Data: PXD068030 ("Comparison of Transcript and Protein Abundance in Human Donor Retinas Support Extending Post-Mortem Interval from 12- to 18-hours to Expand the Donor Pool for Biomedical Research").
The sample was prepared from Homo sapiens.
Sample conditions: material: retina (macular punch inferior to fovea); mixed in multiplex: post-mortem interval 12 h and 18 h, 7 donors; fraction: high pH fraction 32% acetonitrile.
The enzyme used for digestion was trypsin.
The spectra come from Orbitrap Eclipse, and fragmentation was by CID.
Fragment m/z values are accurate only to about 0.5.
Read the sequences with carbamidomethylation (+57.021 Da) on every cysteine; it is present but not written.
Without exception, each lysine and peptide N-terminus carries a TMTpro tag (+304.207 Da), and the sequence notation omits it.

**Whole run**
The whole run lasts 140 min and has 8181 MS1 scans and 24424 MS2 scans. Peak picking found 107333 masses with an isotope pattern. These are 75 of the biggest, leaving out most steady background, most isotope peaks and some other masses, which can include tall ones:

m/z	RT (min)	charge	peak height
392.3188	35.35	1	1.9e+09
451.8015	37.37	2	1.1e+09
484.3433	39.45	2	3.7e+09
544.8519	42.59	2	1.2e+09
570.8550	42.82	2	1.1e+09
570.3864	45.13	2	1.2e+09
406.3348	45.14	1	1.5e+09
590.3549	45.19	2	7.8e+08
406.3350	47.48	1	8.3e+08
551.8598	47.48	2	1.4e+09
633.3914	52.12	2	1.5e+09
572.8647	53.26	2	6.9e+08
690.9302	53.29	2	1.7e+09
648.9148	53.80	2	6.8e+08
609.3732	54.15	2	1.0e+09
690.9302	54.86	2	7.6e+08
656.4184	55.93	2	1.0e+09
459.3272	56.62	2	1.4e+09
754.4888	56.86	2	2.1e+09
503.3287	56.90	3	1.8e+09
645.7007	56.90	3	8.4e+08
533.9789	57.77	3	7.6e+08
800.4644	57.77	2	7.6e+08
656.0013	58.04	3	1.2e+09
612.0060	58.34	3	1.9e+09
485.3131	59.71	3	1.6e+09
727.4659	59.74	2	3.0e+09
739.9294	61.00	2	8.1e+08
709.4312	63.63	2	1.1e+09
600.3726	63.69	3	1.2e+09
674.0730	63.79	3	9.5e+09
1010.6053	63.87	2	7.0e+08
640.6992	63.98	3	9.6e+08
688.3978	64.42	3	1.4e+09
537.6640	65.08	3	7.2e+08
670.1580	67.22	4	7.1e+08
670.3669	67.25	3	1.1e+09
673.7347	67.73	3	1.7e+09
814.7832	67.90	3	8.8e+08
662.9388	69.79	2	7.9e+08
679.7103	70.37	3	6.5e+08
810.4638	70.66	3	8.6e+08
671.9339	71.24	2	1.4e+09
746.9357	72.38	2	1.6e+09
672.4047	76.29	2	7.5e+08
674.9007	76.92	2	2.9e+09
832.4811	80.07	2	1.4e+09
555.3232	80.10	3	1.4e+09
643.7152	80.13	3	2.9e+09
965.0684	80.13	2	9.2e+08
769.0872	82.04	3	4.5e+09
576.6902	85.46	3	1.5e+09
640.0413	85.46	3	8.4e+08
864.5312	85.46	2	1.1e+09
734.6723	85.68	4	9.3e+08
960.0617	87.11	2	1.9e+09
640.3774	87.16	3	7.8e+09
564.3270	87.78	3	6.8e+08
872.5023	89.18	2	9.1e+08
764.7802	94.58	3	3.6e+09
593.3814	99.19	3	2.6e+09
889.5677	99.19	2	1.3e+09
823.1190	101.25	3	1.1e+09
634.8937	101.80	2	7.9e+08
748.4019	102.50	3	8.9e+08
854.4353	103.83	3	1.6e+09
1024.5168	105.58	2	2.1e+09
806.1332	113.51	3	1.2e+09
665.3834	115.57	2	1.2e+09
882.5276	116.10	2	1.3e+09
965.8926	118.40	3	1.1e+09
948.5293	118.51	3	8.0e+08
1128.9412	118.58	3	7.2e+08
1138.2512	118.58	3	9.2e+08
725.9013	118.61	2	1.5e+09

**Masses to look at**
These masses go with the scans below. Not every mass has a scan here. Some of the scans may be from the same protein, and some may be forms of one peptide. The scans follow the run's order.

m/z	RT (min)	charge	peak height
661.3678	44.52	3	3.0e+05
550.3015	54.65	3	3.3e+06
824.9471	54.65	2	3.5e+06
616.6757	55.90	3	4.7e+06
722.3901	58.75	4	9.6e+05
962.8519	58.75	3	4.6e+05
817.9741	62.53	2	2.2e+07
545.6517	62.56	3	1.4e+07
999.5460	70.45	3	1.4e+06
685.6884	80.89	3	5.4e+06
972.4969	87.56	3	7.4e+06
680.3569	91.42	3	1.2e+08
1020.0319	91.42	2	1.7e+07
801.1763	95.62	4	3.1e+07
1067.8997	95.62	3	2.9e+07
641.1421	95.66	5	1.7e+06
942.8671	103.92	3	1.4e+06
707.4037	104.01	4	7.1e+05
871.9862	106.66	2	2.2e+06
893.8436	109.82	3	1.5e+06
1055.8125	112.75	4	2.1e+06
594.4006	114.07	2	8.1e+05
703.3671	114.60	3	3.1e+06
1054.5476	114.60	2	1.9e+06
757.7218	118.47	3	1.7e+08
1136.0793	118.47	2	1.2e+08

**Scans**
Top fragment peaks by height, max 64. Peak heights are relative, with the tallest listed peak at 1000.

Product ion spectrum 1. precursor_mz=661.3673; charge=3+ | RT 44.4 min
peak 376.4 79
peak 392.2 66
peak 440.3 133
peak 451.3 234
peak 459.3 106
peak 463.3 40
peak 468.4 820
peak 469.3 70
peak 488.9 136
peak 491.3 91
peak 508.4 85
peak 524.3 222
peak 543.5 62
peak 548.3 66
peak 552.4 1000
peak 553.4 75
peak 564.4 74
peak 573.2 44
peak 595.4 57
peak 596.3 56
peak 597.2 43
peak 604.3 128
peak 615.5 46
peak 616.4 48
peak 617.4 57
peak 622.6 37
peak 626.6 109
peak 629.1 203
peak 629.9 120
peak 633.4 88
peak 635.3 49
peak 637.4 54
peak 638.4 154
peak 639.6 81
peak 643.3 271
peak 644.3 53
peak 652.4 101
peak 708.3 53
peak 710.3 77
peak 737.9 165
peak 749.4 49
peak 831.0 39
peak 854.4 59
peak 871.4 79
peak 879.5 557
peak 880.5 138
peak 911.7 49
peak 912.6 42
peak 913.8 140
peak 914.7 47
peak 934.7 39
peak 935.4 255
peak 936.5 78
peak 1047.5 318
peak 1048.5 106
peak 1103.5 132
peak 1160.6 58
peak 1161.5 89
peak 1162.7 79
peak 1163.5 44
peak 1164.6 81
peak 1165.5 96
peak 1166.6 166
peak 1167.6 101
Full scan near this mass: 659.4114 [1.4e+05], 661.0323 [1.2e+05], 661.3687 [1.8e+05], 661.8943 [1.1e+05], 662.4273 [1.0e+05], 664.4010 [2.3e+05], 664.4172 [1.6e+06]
Peak assignments: y1 at 451.3 | y2 at 508.4 | y3 at 595.4 | y4 at 710.3 | y6 at 935.4 | y6^2 at 468.4 | y8 at 1103.5 | y8^2 at 552.4 | y9^2 at 616.4 | b1 at 392.2 | b2 at 491.3 | b3 at 638.4 | b5 at 879.5 | b5^2 at 440.3 | b6^2 at 488.9 | b7 at 1047.5 | b7^2 at 524.3 | y6-H2O^2 at 459.3 | a2 at 463.3 | b5 13C at 880.5 | y6 13C at 936.5 | b7 13C at 1048.5
Peptide call: SVM[+15.9949]LQPAPQDSGK
Certainty: secure
Source protein: S-arrestin (SAG, P10523)

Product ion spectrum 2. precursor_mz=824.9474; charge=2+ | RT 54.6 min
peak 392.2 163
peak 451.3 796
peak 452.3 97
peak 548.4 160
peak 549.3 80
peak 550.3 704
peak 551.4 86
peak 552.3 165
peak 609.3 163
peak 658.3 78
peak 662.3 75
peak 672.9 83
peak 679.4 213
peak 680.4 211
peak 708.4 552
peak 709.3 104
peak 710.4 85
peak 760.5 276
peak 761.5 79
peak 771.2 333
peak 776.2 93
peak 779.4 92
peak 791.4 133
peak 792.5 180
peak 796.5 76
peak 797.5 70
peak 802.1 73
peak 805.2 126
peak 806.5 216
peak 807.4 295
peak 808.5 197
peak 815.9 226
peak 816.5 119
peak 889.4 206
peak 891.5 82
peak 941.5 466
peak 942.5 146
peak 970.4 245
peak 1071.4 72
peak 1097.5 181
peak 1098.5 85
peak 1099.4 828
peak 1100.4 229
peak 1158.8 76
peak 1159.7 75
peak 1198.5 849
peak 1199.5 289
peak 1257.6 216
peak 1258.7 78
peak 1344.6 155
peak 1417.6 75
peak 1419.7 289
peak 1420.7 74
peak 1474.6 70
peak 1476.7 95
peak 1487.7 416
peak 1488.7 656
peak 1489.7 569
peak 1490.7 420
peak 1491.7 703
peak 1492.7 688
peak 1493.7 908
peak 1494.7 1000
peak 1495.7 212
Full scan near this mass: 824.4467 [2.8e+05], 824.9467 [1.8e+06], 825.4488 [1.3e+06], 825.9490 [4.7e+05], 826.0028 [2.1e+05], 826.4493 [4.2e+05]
Peak assignments: y1 at 451.3 | y2 at 550.3 | y3 at 679.4 | y5 at 941.5 | y7 at 1097.5 | y8 at 1257.6 | b1 at 392.2 | b2 at 552.3 | b3 at 609.3 | b4 at 708.4 | b6 at 970.4 | b7 at 1099.4 | b8 at 1198.5 | y3-NH3 at 662.3 | a7 at 1071.4 | precursor-H2O^2 at 815.9 | y1 13C at 452.3 | y2 13C at 551.4 | b4 13C at 709.3 | y5 13C at 942.5 | y7 13C at 1098.5 | b7 13C at 1100.4 | b8 13C at 1199.5 | y8 13C at 1258.7
Peptide call: SCGVDFEVK
Certainty: secure
Source protein: S-arrestin (SAG, P10523)

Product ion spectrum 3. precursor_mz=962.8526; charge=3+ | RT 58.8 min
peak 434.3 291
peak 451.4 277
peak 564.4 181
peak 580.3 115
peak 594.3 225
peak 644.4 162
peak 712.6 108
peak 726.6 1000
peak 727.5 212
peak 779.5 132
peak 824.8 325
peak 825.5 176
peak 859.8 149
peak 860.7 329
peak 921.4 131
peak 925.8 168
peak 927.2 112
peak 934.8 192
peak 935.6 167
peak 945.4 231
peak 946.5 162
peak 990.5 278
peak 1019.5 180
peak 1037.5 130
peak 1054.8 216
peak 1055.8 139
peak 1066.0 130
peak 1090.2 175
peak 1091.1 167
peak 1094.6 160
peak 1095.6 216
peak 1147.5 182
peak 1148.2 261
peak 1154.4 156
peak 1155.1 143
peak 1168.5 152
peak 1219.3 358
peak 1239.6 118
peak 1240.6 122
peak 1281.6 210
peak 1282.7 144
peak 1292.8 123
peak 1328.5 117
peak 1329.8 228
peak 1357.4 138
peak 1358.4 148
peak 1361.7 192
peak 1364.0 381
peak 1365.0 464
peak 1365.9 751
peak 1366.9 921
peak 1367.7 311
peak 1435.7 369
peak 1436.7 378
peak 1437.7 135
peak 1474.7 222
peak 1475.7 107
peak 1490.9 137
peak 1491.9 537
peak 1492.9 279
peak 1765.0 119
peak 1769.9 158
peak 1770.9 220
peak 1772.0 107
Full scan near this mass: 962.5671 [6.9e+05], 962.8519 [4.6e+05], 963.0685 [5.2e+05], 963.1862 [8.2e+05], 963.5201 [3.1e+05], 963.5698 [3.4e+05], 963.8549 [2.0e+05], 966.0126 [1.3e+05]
Peak assignments: y1 at 451.4 | y2 at 580.3 | y4 at 779.5 | y6 at 1037.5 | y7 at 1168.5 | y8 at 1239.6 | y10 at 1435.7 | y11^2 at 934.8 | y13^2 at 1066.0 | y14^2 at 1147.5 | b3 at 594.3 | b6 at 1019.5 | b7^2 at 726.6 | b9^2 at 824.8 | b12^2 at 990.5 | b13^2 at 1054.8 | b14^2 at 1090.2 | b15^2 at 1154.4 | y1-NH3 at 434.3 | b11^2 or y11-H2O^2 at 925.8 | y10 13C at 1436.7
Peptide call: SSDYYVKPVAMEEAQEK
Certainty: secure
Source protein: S-arrestin (SAG, P10523)

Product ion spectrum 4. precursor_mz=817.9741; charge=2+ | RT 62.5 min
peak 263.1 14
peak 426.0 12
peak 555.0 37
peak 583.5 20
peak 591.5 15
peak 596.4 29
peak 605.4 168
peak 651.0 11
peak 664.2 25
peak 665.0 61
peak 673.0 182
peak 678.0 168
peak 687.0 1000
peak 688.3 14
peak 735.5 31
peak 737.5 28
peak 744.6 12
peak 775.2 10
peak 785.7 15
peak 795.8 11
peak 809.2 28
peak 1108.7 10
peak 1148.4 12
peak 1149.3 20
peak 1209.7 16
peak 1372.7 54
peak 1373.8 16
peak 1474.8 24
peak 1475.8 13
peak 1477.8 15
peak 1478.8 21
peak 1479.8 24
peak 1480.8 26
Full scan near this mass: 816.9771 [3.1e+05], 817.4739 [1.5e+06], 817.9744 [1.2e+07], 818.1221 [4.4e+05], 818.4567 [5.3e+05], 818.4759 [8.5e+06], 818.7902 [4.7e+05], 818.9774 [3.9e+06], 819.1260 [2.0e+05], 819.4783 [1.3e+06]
Peak assignments: y2 at 263.1 | b1 at 737.5 | b5 at 1108.7 | b5^2 at 555.0 | b6 at 1209.7 | b6^2 at 605.4 | b7 at 1372.7 | b7^2 at 687.0 | b8^2 at 735.5 | b6-H2O^2 at 596.4 | b7-H2O^2 at 678.0 | b7 13C at 1373.8
Peptide call: KLGSNTYPF
Certainty: secure
Source protein: S-arrestin (SAG, P10523)

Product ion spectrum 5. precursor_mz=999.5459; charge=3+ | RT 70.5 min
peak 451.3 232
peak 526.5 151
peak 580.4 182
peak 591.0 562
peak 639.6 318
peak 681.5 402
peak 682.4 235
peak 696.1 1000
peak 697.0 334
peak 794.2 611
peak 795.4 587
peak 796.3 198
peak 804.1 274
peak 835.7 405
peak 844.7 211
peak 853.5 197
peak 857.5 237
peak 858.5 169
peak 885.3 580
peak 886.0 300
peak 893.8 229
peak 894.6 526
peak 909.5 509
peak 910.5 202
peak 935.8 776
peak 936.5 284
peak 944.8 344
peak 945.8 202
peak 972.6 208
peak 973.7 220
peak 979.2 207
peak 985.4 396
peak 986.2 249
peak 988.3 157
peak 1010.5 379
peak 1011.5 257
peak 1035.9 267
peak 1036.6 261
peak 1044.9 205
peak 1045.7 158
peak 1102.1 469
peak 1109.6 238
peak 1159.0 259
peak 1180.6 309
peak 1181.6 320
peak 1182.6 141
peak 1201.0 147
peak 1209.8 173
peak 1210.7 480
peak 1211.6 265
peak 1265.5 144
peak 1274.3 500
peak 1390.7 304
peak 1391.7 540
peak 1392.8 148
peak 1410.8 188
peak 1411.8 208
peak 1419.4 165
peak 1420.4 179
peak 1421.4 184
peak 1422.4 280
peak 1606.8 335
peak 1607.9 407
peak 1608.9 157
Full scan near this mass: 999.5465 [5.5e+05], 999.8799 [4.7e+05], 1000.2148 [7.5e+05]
Peak assignments: y1 at 451.3 | y2 at 580.4 | y3 at 681.5 | y5 at 909.5 | y6 at 1010.5 | y7 at 1109.6 | y8 at 1210.7 | y10 at 1410.8 | y12 at 1606.8 | y12^2 at 804.1 | y15^2 at 973.7 | b4 at 857.5 | b6^2 at 526.5 | b7 at 1180.6 | b7^2 at 591.0 | b8^2 at 639.6 | b9 at 1390.7 | b9^2 at 696.1 | b11^2 at 794.2 | b12^2 at 844.7 | b13^2 at 893.8 | b14^2 at 944.8 | b16^2 at 1044.9 | b18^2 at 1159.0 | b4 13C at 858.5 | y5 13C at 910.5 | y6 13C at 1011.5 | y8 13C at 1211.6 | y10 13C at 1411.8 | y12 13C at 1607.9
Peptide call: EIYFHGEPIPVTVTVTNNTEK
Certainty: secure
Source protein: S-arrestin (SAG, P10523)

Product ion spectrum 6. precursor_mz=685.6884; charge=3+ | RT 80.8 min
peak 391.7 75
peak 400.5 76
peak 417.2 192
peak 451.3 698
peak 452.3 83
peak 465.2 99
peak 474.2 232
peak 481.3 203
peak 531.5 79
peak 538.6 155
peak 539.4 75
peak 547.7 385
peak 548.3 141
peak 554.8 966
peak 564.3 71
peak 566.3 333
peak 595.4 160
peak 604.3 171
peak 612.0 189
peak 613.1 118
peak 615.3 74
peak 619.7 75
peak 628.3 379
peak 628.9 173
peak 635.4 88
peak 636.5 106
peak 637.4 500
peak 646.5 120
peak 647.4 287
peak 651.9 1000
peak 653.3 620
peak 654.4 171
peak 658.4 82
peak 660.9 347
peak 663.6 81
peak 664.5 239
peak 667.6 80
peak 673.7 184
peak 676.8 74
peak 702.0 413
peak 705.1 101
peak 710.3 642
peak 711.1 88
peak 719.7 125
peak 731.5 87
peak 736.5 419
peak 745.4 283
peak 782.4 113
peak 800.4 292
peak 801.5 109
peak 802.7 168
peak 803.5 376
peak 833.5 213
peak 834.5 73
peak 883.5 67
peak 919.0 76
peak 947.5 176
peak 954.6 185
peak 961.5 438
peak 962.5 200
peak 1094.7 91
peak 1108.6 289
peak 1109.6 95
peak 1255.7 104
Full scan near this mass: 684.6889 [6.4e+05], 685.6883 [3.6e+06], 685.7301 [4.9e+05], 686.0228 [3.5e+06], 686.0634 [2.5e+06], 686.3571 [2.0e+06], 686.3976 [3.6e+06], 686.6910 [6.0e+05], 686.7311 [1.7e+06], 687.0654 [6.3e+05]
Peak assignments: y1 at 451.3 | y2 at 566.3 | y3 at 653.3 | y4 at 800.4 | y5 at 947.5 | y5^2 at 474.2 | y6 at 1094.7 | y6^2 at 547.7 | y7^2 at 612.0 | y8^2 at 705.1 | b4 at 647.4 | b5 at 833.5 | b6 at 961.5 | b6^2 at 481.3 | b7 at 1108.6 | b7^2 at 554.8 | b8 at 1255.7 | b8^2 at 628.3 | b9^2 at 702.0 | b10^2 at 745.4 | y3-H2O at 635.4 | y4-H2O at 782.4 | y9-H2O^2 at 731.5 | b10-H2O^2 at 736.5 | y1 13C at 452.3 | y3 13C at 654.4 | y4 13C at 801.5 | b5 13C at 834.5 | b6 13C at 962.5 | b7 13C at 1109.6
Peptide call: AEAAWQFFM[+15.9949]SDK
Certainty: secure
Source protein: S-arrestin (SAG, P10523)

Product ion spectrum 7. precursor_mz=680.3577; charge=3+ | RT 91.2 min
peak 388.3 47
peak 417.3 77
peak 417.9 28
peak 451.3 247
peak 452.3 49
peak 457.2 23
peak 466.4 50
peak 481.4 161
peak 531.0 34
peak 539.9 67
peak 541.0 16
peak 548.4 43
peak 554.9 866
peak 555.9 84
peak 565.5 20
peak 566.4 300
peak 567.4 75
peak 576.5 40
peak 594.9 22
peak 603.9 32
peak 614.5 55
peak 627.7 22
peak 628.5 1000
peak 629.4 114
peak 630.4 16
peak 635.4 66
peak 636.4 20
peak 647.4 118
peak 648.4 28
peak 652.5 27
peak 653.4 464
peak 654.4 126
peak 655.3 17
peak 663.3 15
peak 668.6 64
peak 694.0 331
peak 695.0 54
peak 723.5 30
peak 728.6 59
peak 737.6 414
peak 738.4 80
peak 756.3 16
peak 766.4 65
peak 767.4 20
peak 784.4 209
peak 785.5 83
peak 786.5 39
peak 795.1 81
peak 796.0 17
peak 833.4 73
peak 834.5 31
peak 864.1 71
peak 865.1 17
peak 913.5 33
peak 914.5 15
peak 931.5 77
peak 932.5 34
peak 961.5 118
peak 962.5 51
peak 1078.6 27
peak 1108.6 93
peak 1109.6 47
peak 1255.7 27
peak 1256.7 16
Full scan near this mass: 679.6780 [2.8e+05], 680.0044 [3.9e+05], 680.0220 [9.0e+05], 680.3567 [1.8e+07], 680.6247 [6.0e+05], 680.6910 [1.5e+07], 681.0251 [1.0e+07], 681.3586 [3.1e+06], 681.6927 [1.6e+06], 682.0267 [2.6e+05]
Relative to scan 6, the neutral mass is about 15.99 Da lighter. Shared peaks include that scan's b6^2, b7, b7^2, b8, b8^2, y1, y2 and y3. Shifted by that mass, divided by the ion's charge: scan 6's b9^2 to 694.0, b10^2 to 737.6, y4 to 784.4, y5 to 931.5, y5^2 to 466.4.
Peak assignments: y1 at 451.3 | y2 at 566.4 | y3 at 653.4 | y4 at 784.4 | y5 at 931.5 | y5^2 at 466.4 | y6 at 1078.6 | y6^2 at 539.9 | y7^2 at 603.9 | b4 at 647.4 | b5 at 833.4 | b6 at 961.5 | b6^2 at 481.4 | b7 at 1108.6 | b7^2 at 554.9 | b8 at 1255.7 | b8^2 at 628.5 | b9^2 at 694.0 | b10^2 at 737.6 | b11^2 at 795.1 | y3-H2O at 635.4 | y4-H2O at 766.4 | y5-H2O at 913.5 | y1 13C at 452.3 | y2 13C at 567.4 | b4 13C at 648.4 | y3 13C at 654.4 | y4-H2O 13C at 767.4 | y4 13C at 785.5 | b5 13C at 834.5 | y5-H2O 13C at 914.5 | y5 13C at 932.5 | b6 13C at 962.5 | b7 13C at 1109.6 | b8 13C at 1256.7
Peptide call: AEAAWQFFMSDK
Certainty: secure
Source protein: S-arrestin (SAG, P10523)

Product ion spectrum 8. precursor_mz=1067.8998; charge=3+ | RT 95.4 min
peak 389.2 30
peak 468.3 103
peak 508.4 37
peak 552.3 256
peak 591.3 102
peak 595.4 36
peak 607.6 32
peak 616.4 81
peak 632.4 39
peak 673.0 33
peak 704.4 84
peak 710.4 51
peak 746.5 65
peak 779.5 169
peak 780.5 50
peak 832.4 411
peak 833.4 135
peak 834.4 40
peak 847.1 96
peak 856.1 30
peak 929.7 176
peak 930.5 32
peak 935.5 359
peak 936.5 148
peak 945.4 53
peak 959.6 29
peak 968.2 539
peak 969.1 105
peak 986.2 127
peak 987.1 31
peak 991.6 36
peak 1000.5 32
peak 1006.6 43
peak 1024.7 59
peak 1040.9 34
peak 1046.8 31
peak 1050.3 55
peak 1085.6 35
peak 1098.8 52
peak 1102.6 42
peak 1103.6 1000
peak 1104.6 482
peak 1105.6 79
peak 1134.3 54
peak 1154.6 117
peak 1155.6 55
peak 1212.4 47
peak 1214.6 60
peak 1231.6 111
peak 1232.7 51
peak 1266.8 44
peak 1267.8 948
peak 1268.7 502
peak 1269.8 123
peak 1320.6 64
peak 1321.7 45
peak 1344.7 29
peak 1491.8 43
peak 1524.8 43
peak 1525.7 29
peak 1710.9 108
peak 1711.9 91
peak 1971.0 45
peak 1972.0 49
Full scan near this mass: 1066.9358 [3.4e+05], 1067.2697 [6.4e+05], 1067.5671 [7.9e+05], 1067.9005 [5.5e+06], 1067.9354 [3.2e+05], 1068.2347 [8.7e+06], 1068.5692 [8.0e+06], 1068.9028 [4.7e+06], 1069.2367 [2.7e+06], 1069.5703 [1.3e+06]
Relative to scan 1, the neutral mass is about 1219.60 Da heavier. Shared peaks include that scan's y2, y3, y4, y6, y6^2, y8, y8^2 and y9^2. Shifted by that mass, divided by the ion's charge: that scan's b2 to 1710.9 (b12 here), b5^2 to 1050.3 (b15^2 here), b6^2 to 1098.8 (b16^2 here), b7^2 to 1134.3 (b17^2 here).
Peak assignments: y2 at 508.4 | y3 at 595.4 | y4 at 710.4 | y6 at 935.5 | y6^2 at 468.3 | y7 at 1006.6 | y8 at 1103.6 | y8^2 at 552.3 | y9 at 1231.6 | y9^2 at 616.4 | y10 at 1344.7 | y10^2 at 673.0 | y11 at 1491.8 | y11^2 at 746.5 | y15^2 at 968.2 | y16^2 at 1024.7 | b3 at 632.4 | b4 at 779.5 | b6 at 991.6 | b7 at 1154.6 | b8 at 1267.8 | b10 at 1524.8 | b12 at 1710.9 | b12^2 at 856.1 | b13^2 at 929.7 | b14 at 1971.0 | b14^2 at 986.2 | b15^2 at 1050.3 | b16^2 at 1098.8 | b17^2 at 1134.3 | y8-H2O at 1085.6 | y9-NH3 at 1214.6 | b12-H2O^2 at 847.1 | b4 13C at 780.5 | y6 13C at 936.5 | y8 13C at 1104.6 | b7 13C at 1155.6 | y9 13C at 1232.7 | b8 13C at 1268.7 | b10 13C at 1525.7 | b12 13C at 1711.9 | b14 13C at 1972.0
Peptide call: LLTFPDYLPCSVM[+15.9949]LQPAPQDSGK
Certainty: secure
Source protein: S-arrestin (SAG, P10523)

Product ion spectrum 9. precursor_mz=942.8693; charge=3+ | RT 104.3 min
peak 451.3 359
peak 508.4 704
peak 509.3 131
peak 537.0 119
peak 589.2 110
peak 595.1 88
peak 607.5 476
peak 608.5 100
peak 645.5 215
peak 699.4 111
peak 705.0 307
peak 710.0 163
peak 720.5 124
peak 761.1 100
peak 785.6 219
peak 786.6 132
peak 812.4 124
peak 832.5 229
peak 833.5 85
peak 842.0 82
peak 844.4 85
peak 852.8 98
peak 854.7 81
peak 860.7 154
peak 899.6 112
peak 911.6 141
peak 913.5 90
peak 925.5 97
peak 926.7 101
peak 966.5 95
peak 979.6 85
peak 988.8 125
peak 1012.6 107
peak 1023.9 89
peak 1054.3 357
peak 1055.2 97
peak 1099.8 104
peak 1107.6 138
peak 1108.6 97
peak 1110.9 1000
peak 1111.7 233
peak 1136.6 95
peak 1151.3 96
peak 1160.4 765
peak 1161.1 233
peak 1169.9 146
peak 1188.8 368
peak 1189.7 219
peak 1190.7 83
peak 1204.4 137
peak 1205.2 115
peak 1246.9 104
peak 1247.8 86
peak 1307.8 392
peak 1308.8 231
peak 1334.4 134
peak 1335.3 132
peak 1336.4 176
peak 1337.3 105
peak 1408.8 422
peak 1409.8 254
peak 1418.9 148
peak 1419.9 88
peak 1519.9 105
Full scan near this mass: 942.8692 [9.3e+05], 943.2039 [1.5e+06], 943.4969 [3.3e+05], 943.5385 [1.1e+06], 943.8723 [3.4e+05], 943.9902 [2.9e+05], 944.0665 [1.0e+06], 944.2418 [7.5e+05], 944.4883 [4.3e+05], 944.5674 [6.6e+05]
Peak assignments: y1 at 451.3 | y2 at 508.4 | y3 at 607.5 | y4 at 720.5 | y6 at 966.5 | y10 at 1418.9 | y10^2 at 710.0 | y11 at 1519.9 | y13^2 at 860.7 | b7 at 832.5 | b8 at 979.6 | b9 at 1107.6 | b11 at 1307.8 | b12 at 1408.8 | b12^2 at 705.0 | b17^2 at 988.8 | b18^2 at 1054.3 | b19^2 at 1110.9 | b20^2 at 1160.4 | b21^2 at 1188.8 | b11-H2O^2 at 645.5 | b20-H2O^2 at 1151.3 | y2 13C at 509.3 | y3 13C at 608.5 | b7 13C at 833.5 | b9 13C at 1108.6 | b11 13C at 1308.8 | b12 13C at 1409.8 | y10 13C at 1419.9
Peptide call: AATAGGVFQSITPIEIDMIVGK
Certainty: secure
Source protein: Profilin-2 (PFN2, P35080)

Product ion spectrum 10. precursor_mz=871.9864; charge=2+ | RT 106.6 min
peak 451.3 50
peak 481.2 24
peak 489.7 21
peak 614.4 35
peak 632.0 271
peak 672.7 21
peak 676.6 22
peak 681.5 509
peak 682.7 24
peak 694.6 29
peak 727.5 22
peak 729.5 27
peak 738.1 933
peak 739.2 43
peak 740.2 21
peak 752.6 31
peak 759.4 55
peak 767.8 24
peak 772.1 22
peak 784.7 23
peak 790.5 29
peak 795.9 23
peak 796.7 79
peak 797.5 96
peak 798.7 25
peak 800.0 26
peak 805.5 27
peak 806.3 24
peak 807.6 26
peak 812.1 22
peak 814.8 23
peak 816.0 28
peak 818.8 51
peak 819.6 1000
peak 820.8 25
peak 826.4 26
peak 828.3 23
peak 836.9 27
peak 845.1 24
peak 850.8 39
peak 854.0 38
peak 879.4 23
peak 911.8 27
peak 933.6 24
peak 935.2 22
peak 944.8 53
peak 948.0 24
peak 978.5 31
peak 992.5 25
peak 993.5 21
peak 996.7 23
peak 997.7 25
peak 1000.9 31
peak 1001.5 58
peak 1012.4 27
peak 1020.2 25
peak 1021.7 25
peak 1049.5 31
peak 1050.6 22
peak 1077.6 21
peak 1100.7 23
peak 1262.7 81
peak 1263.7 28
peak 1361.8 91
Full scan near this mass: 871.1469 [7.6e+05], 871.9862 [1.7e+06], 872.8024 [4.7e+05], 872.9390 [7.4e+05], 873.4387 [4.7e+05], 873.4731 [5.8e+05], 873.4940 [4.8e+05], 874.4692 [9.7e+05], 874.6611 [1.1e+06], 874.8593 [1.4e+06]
Peak assignments: y4 at 481.2 | y9 at 992.5 | b5 at 879.4 | b6 at 978.5 | b7 at 1049.5 | b9 at 1262.7 | b10 at 1361.8 | b7 13C at 1050.6 | b9 13C at 1263.7
Peptide call: AFVEQVANVVLYS
Certainty: probable
Source protein: S-arrestin (SAG, P10523)

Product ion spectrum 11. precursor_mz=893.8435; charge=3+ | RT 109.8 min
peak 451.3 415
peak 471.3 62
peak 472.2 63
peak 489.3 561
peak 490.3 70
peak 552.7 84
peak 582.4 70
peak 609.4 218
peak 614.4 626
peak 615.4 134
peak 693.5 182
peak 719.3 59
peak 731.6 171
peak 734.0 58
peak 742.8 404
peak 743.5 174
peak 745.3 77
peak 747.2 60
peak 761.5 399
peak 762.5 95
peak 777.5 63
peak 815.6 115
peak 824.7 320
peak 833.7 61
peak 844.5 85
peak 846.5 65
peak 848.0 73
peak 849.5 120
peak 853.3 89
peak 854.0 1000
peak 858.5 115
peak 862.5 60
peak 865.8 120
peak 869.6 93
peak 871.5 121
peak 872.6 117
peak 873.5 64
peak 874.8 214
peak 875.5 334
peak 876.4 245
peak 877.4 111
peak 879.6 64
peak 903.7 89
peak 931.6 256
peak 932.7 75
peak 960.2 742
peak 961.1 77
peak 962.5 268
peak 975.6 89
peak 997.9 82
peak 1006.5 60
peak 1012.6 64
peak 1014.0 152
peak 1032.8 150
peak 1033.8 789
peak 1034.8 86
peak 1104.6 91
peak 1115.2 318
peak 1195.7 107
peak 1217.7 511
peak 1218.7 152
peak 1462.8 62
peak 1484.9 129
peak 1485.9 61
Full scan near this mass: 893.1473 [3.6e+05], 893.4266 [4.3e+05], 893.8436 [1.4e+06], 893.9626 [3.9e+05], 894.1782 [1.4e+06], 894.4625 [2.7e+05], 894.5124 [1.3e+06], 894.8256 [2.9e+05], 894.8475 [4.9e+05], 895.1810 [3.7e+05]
Peak assignments: y1 at 451.3 | y2 at 614.4 | y3 at 761.5 | y5 at 931.6 | y6 at 1032.8 | y7 at 1195.7 | y10 at 1462.8 | y12^2 at 853.3 | b5 at 846.5 | b6 at 975.6 | b7 at 1104.6 | b8 at 1217.7 | b8^2 at 609.4 | b10^2 at 693.5 | b11 at 1484.9 | b11^2 at 742.8 | b12^2 at 824.7 | b14^2 at 903.7 | b15^2 at 960.2 | b16^2 at 1033.8 | b17^2 at 1115.2 | b11-H2O^2 at 734.0 | b12-H2O^2 at 815.6 | y2 13C at 615.4 | y3 13C at 762.5 | y5 13C at 932.7 | b8 13C at 1218.7 | b11 13C at 1485.9
Peptide call: IDLTVEELPAVYTGLFYK
Certainty: secure
Source protein: Nucleoside diphosphate-linked moiety X motif 6 (NUDT6, P53370)

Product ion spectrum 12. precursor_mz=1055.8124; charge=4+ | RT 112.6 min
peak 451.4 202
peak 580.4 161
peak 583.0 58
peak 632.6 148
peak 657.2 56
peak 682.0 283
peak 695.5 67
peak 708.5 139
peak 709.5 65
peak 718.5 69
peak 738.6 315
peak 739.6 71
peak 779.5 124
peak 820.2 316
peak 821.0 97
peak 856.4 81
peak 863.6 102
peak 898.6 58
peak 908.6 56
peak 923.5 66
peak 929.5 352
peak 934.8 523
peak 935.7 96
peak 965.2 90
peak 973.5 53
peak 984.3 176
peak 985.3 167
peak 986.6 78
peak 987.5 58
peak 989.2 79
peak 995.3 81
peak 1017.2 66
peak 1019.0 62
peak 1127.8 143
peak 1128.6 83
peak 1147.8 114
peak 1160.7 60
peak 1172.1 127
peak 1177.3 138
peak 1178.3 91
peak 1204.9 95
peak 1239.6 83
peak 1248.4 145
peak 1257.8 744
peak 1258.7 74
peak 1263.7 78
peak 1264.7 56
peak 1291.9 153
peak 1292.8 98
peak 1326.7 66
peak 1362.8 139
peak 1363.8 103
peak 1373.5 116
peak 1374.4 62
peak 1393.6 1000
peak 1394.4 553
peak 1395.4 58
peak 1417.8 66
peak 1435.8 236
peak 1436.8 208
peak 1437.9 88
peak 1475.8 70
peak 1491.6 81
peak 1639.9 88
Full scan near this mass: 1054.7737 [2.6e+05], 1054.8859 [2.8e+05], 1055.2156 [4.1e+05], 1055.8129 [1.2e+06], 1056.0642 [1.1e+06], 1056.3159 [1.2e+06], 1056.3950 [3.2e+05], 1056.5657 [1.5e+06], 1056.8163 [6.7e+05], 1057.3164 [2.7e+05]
Compared with scan 3, the neutral mass is about 1333.68 Da heavier. Shared peaks include scan 3's y1, y2, y4, y8, y10 and y11^2. Moved by the same mass, divided by the ion's charge: scan 3's b7^2 to 1393.6 (b19^2 here), b9^2 to 1491.6 (b21^2 here).
Peak assignments: y1 at 451.4 | y2 at 580.4 | y3 at 708.5 | y4 at 779.5 | y5 at 908.6 | y8 at 1239.6 | y10 at 1435.8 | y10^2 at 718.5 | y11^2 at 934.8 | y12^2 at 984.3 | y15^2 at 1204.9 | y16^2 at 1248.4 | y17^2 at 1291.9 | y18^2 at 1373.5 | y20^3 at 986.6 | b8^2 at 583.0 | b9 at 1263.7 | b9^2 at 632.6 | b10 at 1362.8 | b10^2 at 682.0 | b11 at 1475.8 | b11^2 at 738.6 | b12^2 at 820.2 | b13^2 at 863.6 | b17^2 at 1127.8 | b18^2 at 1177.3 | b19^2 at 1393.6 | b21^2 at 1491.6 | y10-H2O at 1417.8 | y3 13C at 709.5 | b9 13C at 1264.7 | b10 13C at 1363.8 | y10 13C at 1436.8
Peptide call: AFVEQVAN[+0.9840]VVLYSSDYYVKPVAMEEAQEK
Certainty: favoured
Runners-up: AFVEQ[+0.9840]VANVVLYSSDYYVKPVAMEEAQEK (outside chance)
Same sequence; the site is what is uncertain.
Source protein: S-arrestin (SAG, P10523)

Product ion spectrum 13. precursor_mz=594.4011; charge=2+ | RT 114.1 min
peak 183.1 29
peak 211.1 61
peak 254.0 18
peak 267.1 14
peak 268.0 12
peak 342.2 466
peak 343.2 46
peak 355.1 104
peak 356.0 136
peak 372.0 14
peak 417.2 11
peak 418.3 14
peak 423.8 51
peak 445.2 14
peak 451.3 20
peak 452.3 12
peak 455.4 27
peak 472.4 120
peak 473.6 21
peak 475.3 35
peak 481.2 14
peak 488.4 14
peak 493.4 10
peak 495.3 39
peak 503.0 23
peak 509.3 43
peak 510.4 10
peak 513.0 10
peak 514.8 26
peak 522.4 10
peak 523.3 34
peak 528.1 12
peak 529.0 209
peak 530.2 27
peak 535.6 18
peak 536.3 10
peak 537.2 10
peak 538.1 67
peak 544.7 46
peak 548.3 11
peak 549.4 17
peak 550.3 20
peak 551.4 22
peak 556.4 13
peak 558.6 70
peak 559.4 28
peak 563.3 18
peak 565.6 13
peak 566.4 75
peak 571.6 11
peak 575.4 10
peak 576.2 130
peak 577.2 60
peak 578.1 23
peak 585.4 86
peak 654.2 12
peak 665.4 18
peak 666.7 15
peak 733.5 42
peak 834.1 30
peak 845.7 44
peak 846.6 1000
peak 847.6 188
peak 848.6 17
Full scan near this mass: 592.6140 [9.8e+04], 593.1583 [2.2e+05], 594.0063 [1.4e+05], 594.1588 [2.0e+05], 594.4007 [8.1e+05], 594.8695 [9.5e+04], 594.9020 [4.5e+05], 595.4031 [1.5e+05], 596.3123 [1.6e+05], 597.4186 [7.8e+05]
Peak assignments: -
Peptide call: unassigned

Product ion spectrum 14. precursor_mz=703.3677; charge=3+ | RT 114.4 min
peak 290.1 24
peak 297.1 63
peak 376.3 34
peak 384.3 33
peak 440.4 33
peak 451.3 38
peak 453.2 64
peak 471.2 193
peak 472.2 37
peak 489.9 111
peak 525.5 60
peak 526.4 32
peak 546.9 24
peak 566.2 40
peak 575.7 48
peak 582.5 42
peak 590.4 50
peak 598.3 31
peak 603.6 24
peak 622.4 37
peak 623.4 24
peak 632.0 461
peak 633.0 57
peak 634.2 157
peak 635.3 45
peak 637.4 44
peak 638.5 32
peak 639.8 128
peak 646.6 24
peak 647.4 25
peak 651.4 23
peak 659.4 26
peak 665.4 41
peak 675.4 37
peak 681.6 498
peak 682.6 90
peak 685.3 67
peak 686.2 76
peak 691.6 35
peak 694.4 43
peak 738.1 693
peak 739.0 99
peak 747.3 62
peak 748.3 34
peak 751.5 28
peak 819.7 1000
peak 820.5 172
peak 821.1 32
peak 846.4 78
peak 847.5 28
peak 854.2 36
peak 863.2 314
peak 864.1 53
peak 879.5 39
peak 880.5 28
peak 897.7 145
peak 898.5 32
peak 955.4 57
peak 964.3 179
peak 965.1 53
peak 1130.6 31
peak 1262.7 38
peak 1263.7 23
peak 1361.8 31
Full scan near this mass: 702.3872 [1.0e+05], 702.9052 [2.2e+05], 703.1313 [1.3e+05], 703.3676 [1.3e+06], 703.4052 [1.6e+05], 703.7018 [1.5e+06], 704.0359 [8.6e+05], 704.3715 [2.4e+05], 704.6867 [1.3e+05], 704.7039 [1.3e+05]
Against scan 10, this peptide measures about 365.12 Da heavier. Shared peaks include that scan's b5, b9 and b10. Shifted by that mass: that scan's y4 to 846.4 (y7 here).
Peak assignments: y2 at 297.1 | y3 at 384.3 | y4 at 471.2 | y5 at 634.2 | y6 at 747.3 | y7 at 846.4 | y10 at 1130.6 | b1 at 376.3 | b3 at 622.4 | b4 at 751.5 | b5 at 879.5 | b6^2 at 489.9 | b8^2 at 582.5 | b9 at 1262.7 | b9^2 at 632.0 | b10 at 1361.8 | b10^2 at 681.6 | b11^2 at 738.1 | b12^2 at 819.7 | b13^2 at 863.2 | b15^2 at 964.3 | y4-H2O at 453.2 | b14-H2O^2 at 897.7 | y4 13C at 472.2 | y5 13C at 635.3 | y6 13C at 748.3 | y7 13C at 847.5 | b5 13C at 880.5 | b9 13C at 1263.7
Peptide call: AFVEQVANVVLYSSDY
Certainty: probable
Source protein: S-arrestin (SAG, P10523)

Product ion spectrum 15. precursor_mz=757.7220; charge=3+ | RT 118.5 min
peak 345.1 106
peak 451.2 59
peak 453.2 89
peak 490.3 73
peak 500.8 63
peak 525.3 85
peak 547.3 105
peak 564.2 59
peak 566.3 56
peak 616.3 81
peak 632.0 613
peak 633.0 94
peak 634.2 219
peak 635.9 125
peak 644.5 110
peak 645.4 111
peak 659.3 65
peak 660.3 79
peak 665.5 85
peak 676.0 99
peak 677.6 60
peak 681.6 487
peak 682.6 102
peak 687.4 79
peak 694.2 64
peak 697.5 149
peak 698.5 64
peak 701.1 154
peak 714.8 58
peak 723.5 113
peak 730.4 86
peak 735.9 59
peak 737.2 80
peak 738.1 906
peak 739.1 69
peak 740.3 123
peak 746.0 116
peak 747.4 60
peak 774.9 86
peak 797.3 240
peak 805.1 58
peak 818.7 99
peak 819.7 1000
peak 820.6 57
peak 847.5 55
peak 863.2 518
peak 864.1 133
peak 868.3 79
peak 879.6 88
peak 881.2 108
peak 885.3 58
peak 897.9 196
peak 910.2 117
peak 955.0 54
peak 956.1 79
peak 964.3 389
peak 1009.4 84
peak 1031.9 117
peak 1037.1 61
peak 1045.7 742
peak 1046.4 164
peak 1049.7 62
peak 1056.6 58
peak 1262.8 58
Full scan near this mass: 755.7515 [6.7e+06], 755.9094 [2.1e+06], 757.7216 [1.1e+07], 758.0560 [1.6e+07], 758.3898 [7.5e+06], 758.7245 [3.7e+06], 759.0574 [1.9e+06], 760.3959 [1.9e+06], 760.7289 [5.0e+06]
Against scan 14, the neutral mass is about 163.06 Da heavier. The peaks in common include that scan's b5, b9^2, b10^2, b11^2, b12^2, b13^2 and b15^2. Shifted by that mass: that scan's y3 to 547.3 (y4 here), y4 to 634.2 (y5 here), y5 to 797.3 (y6 here), y7 to 1009.4 (y8 here).
Peak assignments: y2 at 345.1 | y4 at 547.3 | y5 at 634.2 | y6 at 797.3 | y8 at 1009.4 | b5 at 879.6 | b7 at 1049.7 | b7^2 at 525.3 | b9^2 at 632.0 | b10^2 at 681.6 | b11^2 at 738.1 | b12^2 at 819.7 | b13^2 at 863.2 | b15^2 at 964.3 | b16^2 at 1045.7 | y5-H2O at 616.3 | b15-H2O^2 at 955.0
Peptide call: AFVEQVANVVLYSSDYY
Certainty: probable
Source protein: S-arrestin (SAG, P10523)

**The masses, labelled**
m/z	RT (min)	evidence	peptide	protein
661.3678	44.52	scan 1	SVM[+15.9949]LQPAPQDSGK	SAG
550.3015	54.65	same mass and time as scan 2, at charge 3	SCGVDFEVK	SAG
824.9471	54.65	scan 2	SCGVDFEVK	SAG
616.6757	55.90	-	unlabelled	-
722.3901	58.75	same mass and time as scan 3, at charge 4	SSDYYVKPVAMEEAQEK	SAG
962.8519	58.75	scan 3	SSDYYVKPVAMEEAQEK	SAG
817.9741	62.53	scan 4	KLGSNTYPF	SAG
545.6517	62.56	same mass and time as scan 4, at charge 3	KLGSNTYPF	SAG
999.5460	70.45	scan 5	EIYFHGEPIPVTVTVTNNTEK	SAG
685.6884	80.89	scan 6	AEAAWQFFM[+15.9949]SDK	SAG
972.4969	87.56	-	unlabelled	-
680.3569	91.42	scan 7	AEAAWQFFMSDK	SAG
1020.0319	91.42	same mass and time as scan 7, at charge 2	AEAAWQFFMSDK	SAG
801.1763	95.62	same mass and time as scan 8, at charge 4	LLTFPDYLPCSVM[+15.9949]LQPAPQDSGK	SAG
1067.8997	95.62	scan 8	LLTFPDYLPCSVM[+15.9949]LQPAPQDSGK	SAG
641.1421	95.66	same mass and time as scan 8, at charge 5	LLTFPDYLPCSVM[+15.9949]LQPAPQDSGK	SAG
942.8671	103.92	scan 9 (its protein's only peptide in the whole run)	AATAGGVFQSITPIEIDMIVGK	PFN2 (rests on one peptide)
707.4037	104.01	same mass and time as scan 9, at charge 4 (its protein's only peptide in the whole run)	AATAGGVFQSITPIEIDMIVGK	PFN2 (rests on one peptide)
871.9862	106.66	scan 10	AFVEQVANVVLYS	SAG
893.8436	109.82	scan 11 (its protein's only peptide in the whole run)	IDLTVEELPAVYTGLFYK	NUDT6 (rests on one peptide)
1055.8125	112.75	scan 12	AFVEQVAN[+0.9840]VVLYSSDYYVKPVAMEEAQEK (site uncertain)	SAG
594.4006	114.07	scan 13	unlabelled	-
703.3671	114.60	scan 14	AFVEQVANVVLYSSDY	SAG
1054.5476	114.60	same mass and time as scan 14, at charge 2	AFVEQVANVVLYSSDY	SAG
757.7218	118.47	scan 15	AFVEQVANVVLYSSDYY	SAG
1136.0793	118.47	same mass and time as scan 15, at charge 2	AFVEQVANVVLYSSDYY	SAG

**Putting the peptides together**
- Scans 1, 2, 3, 4, 5, 6, 7, 8, 10, 12, 14 and 15: 11 peptides of S-arrestin (SAG, P10523). These scans cover residues 114-154, 194-205, 216-236 and 243-271 of its 405 residues.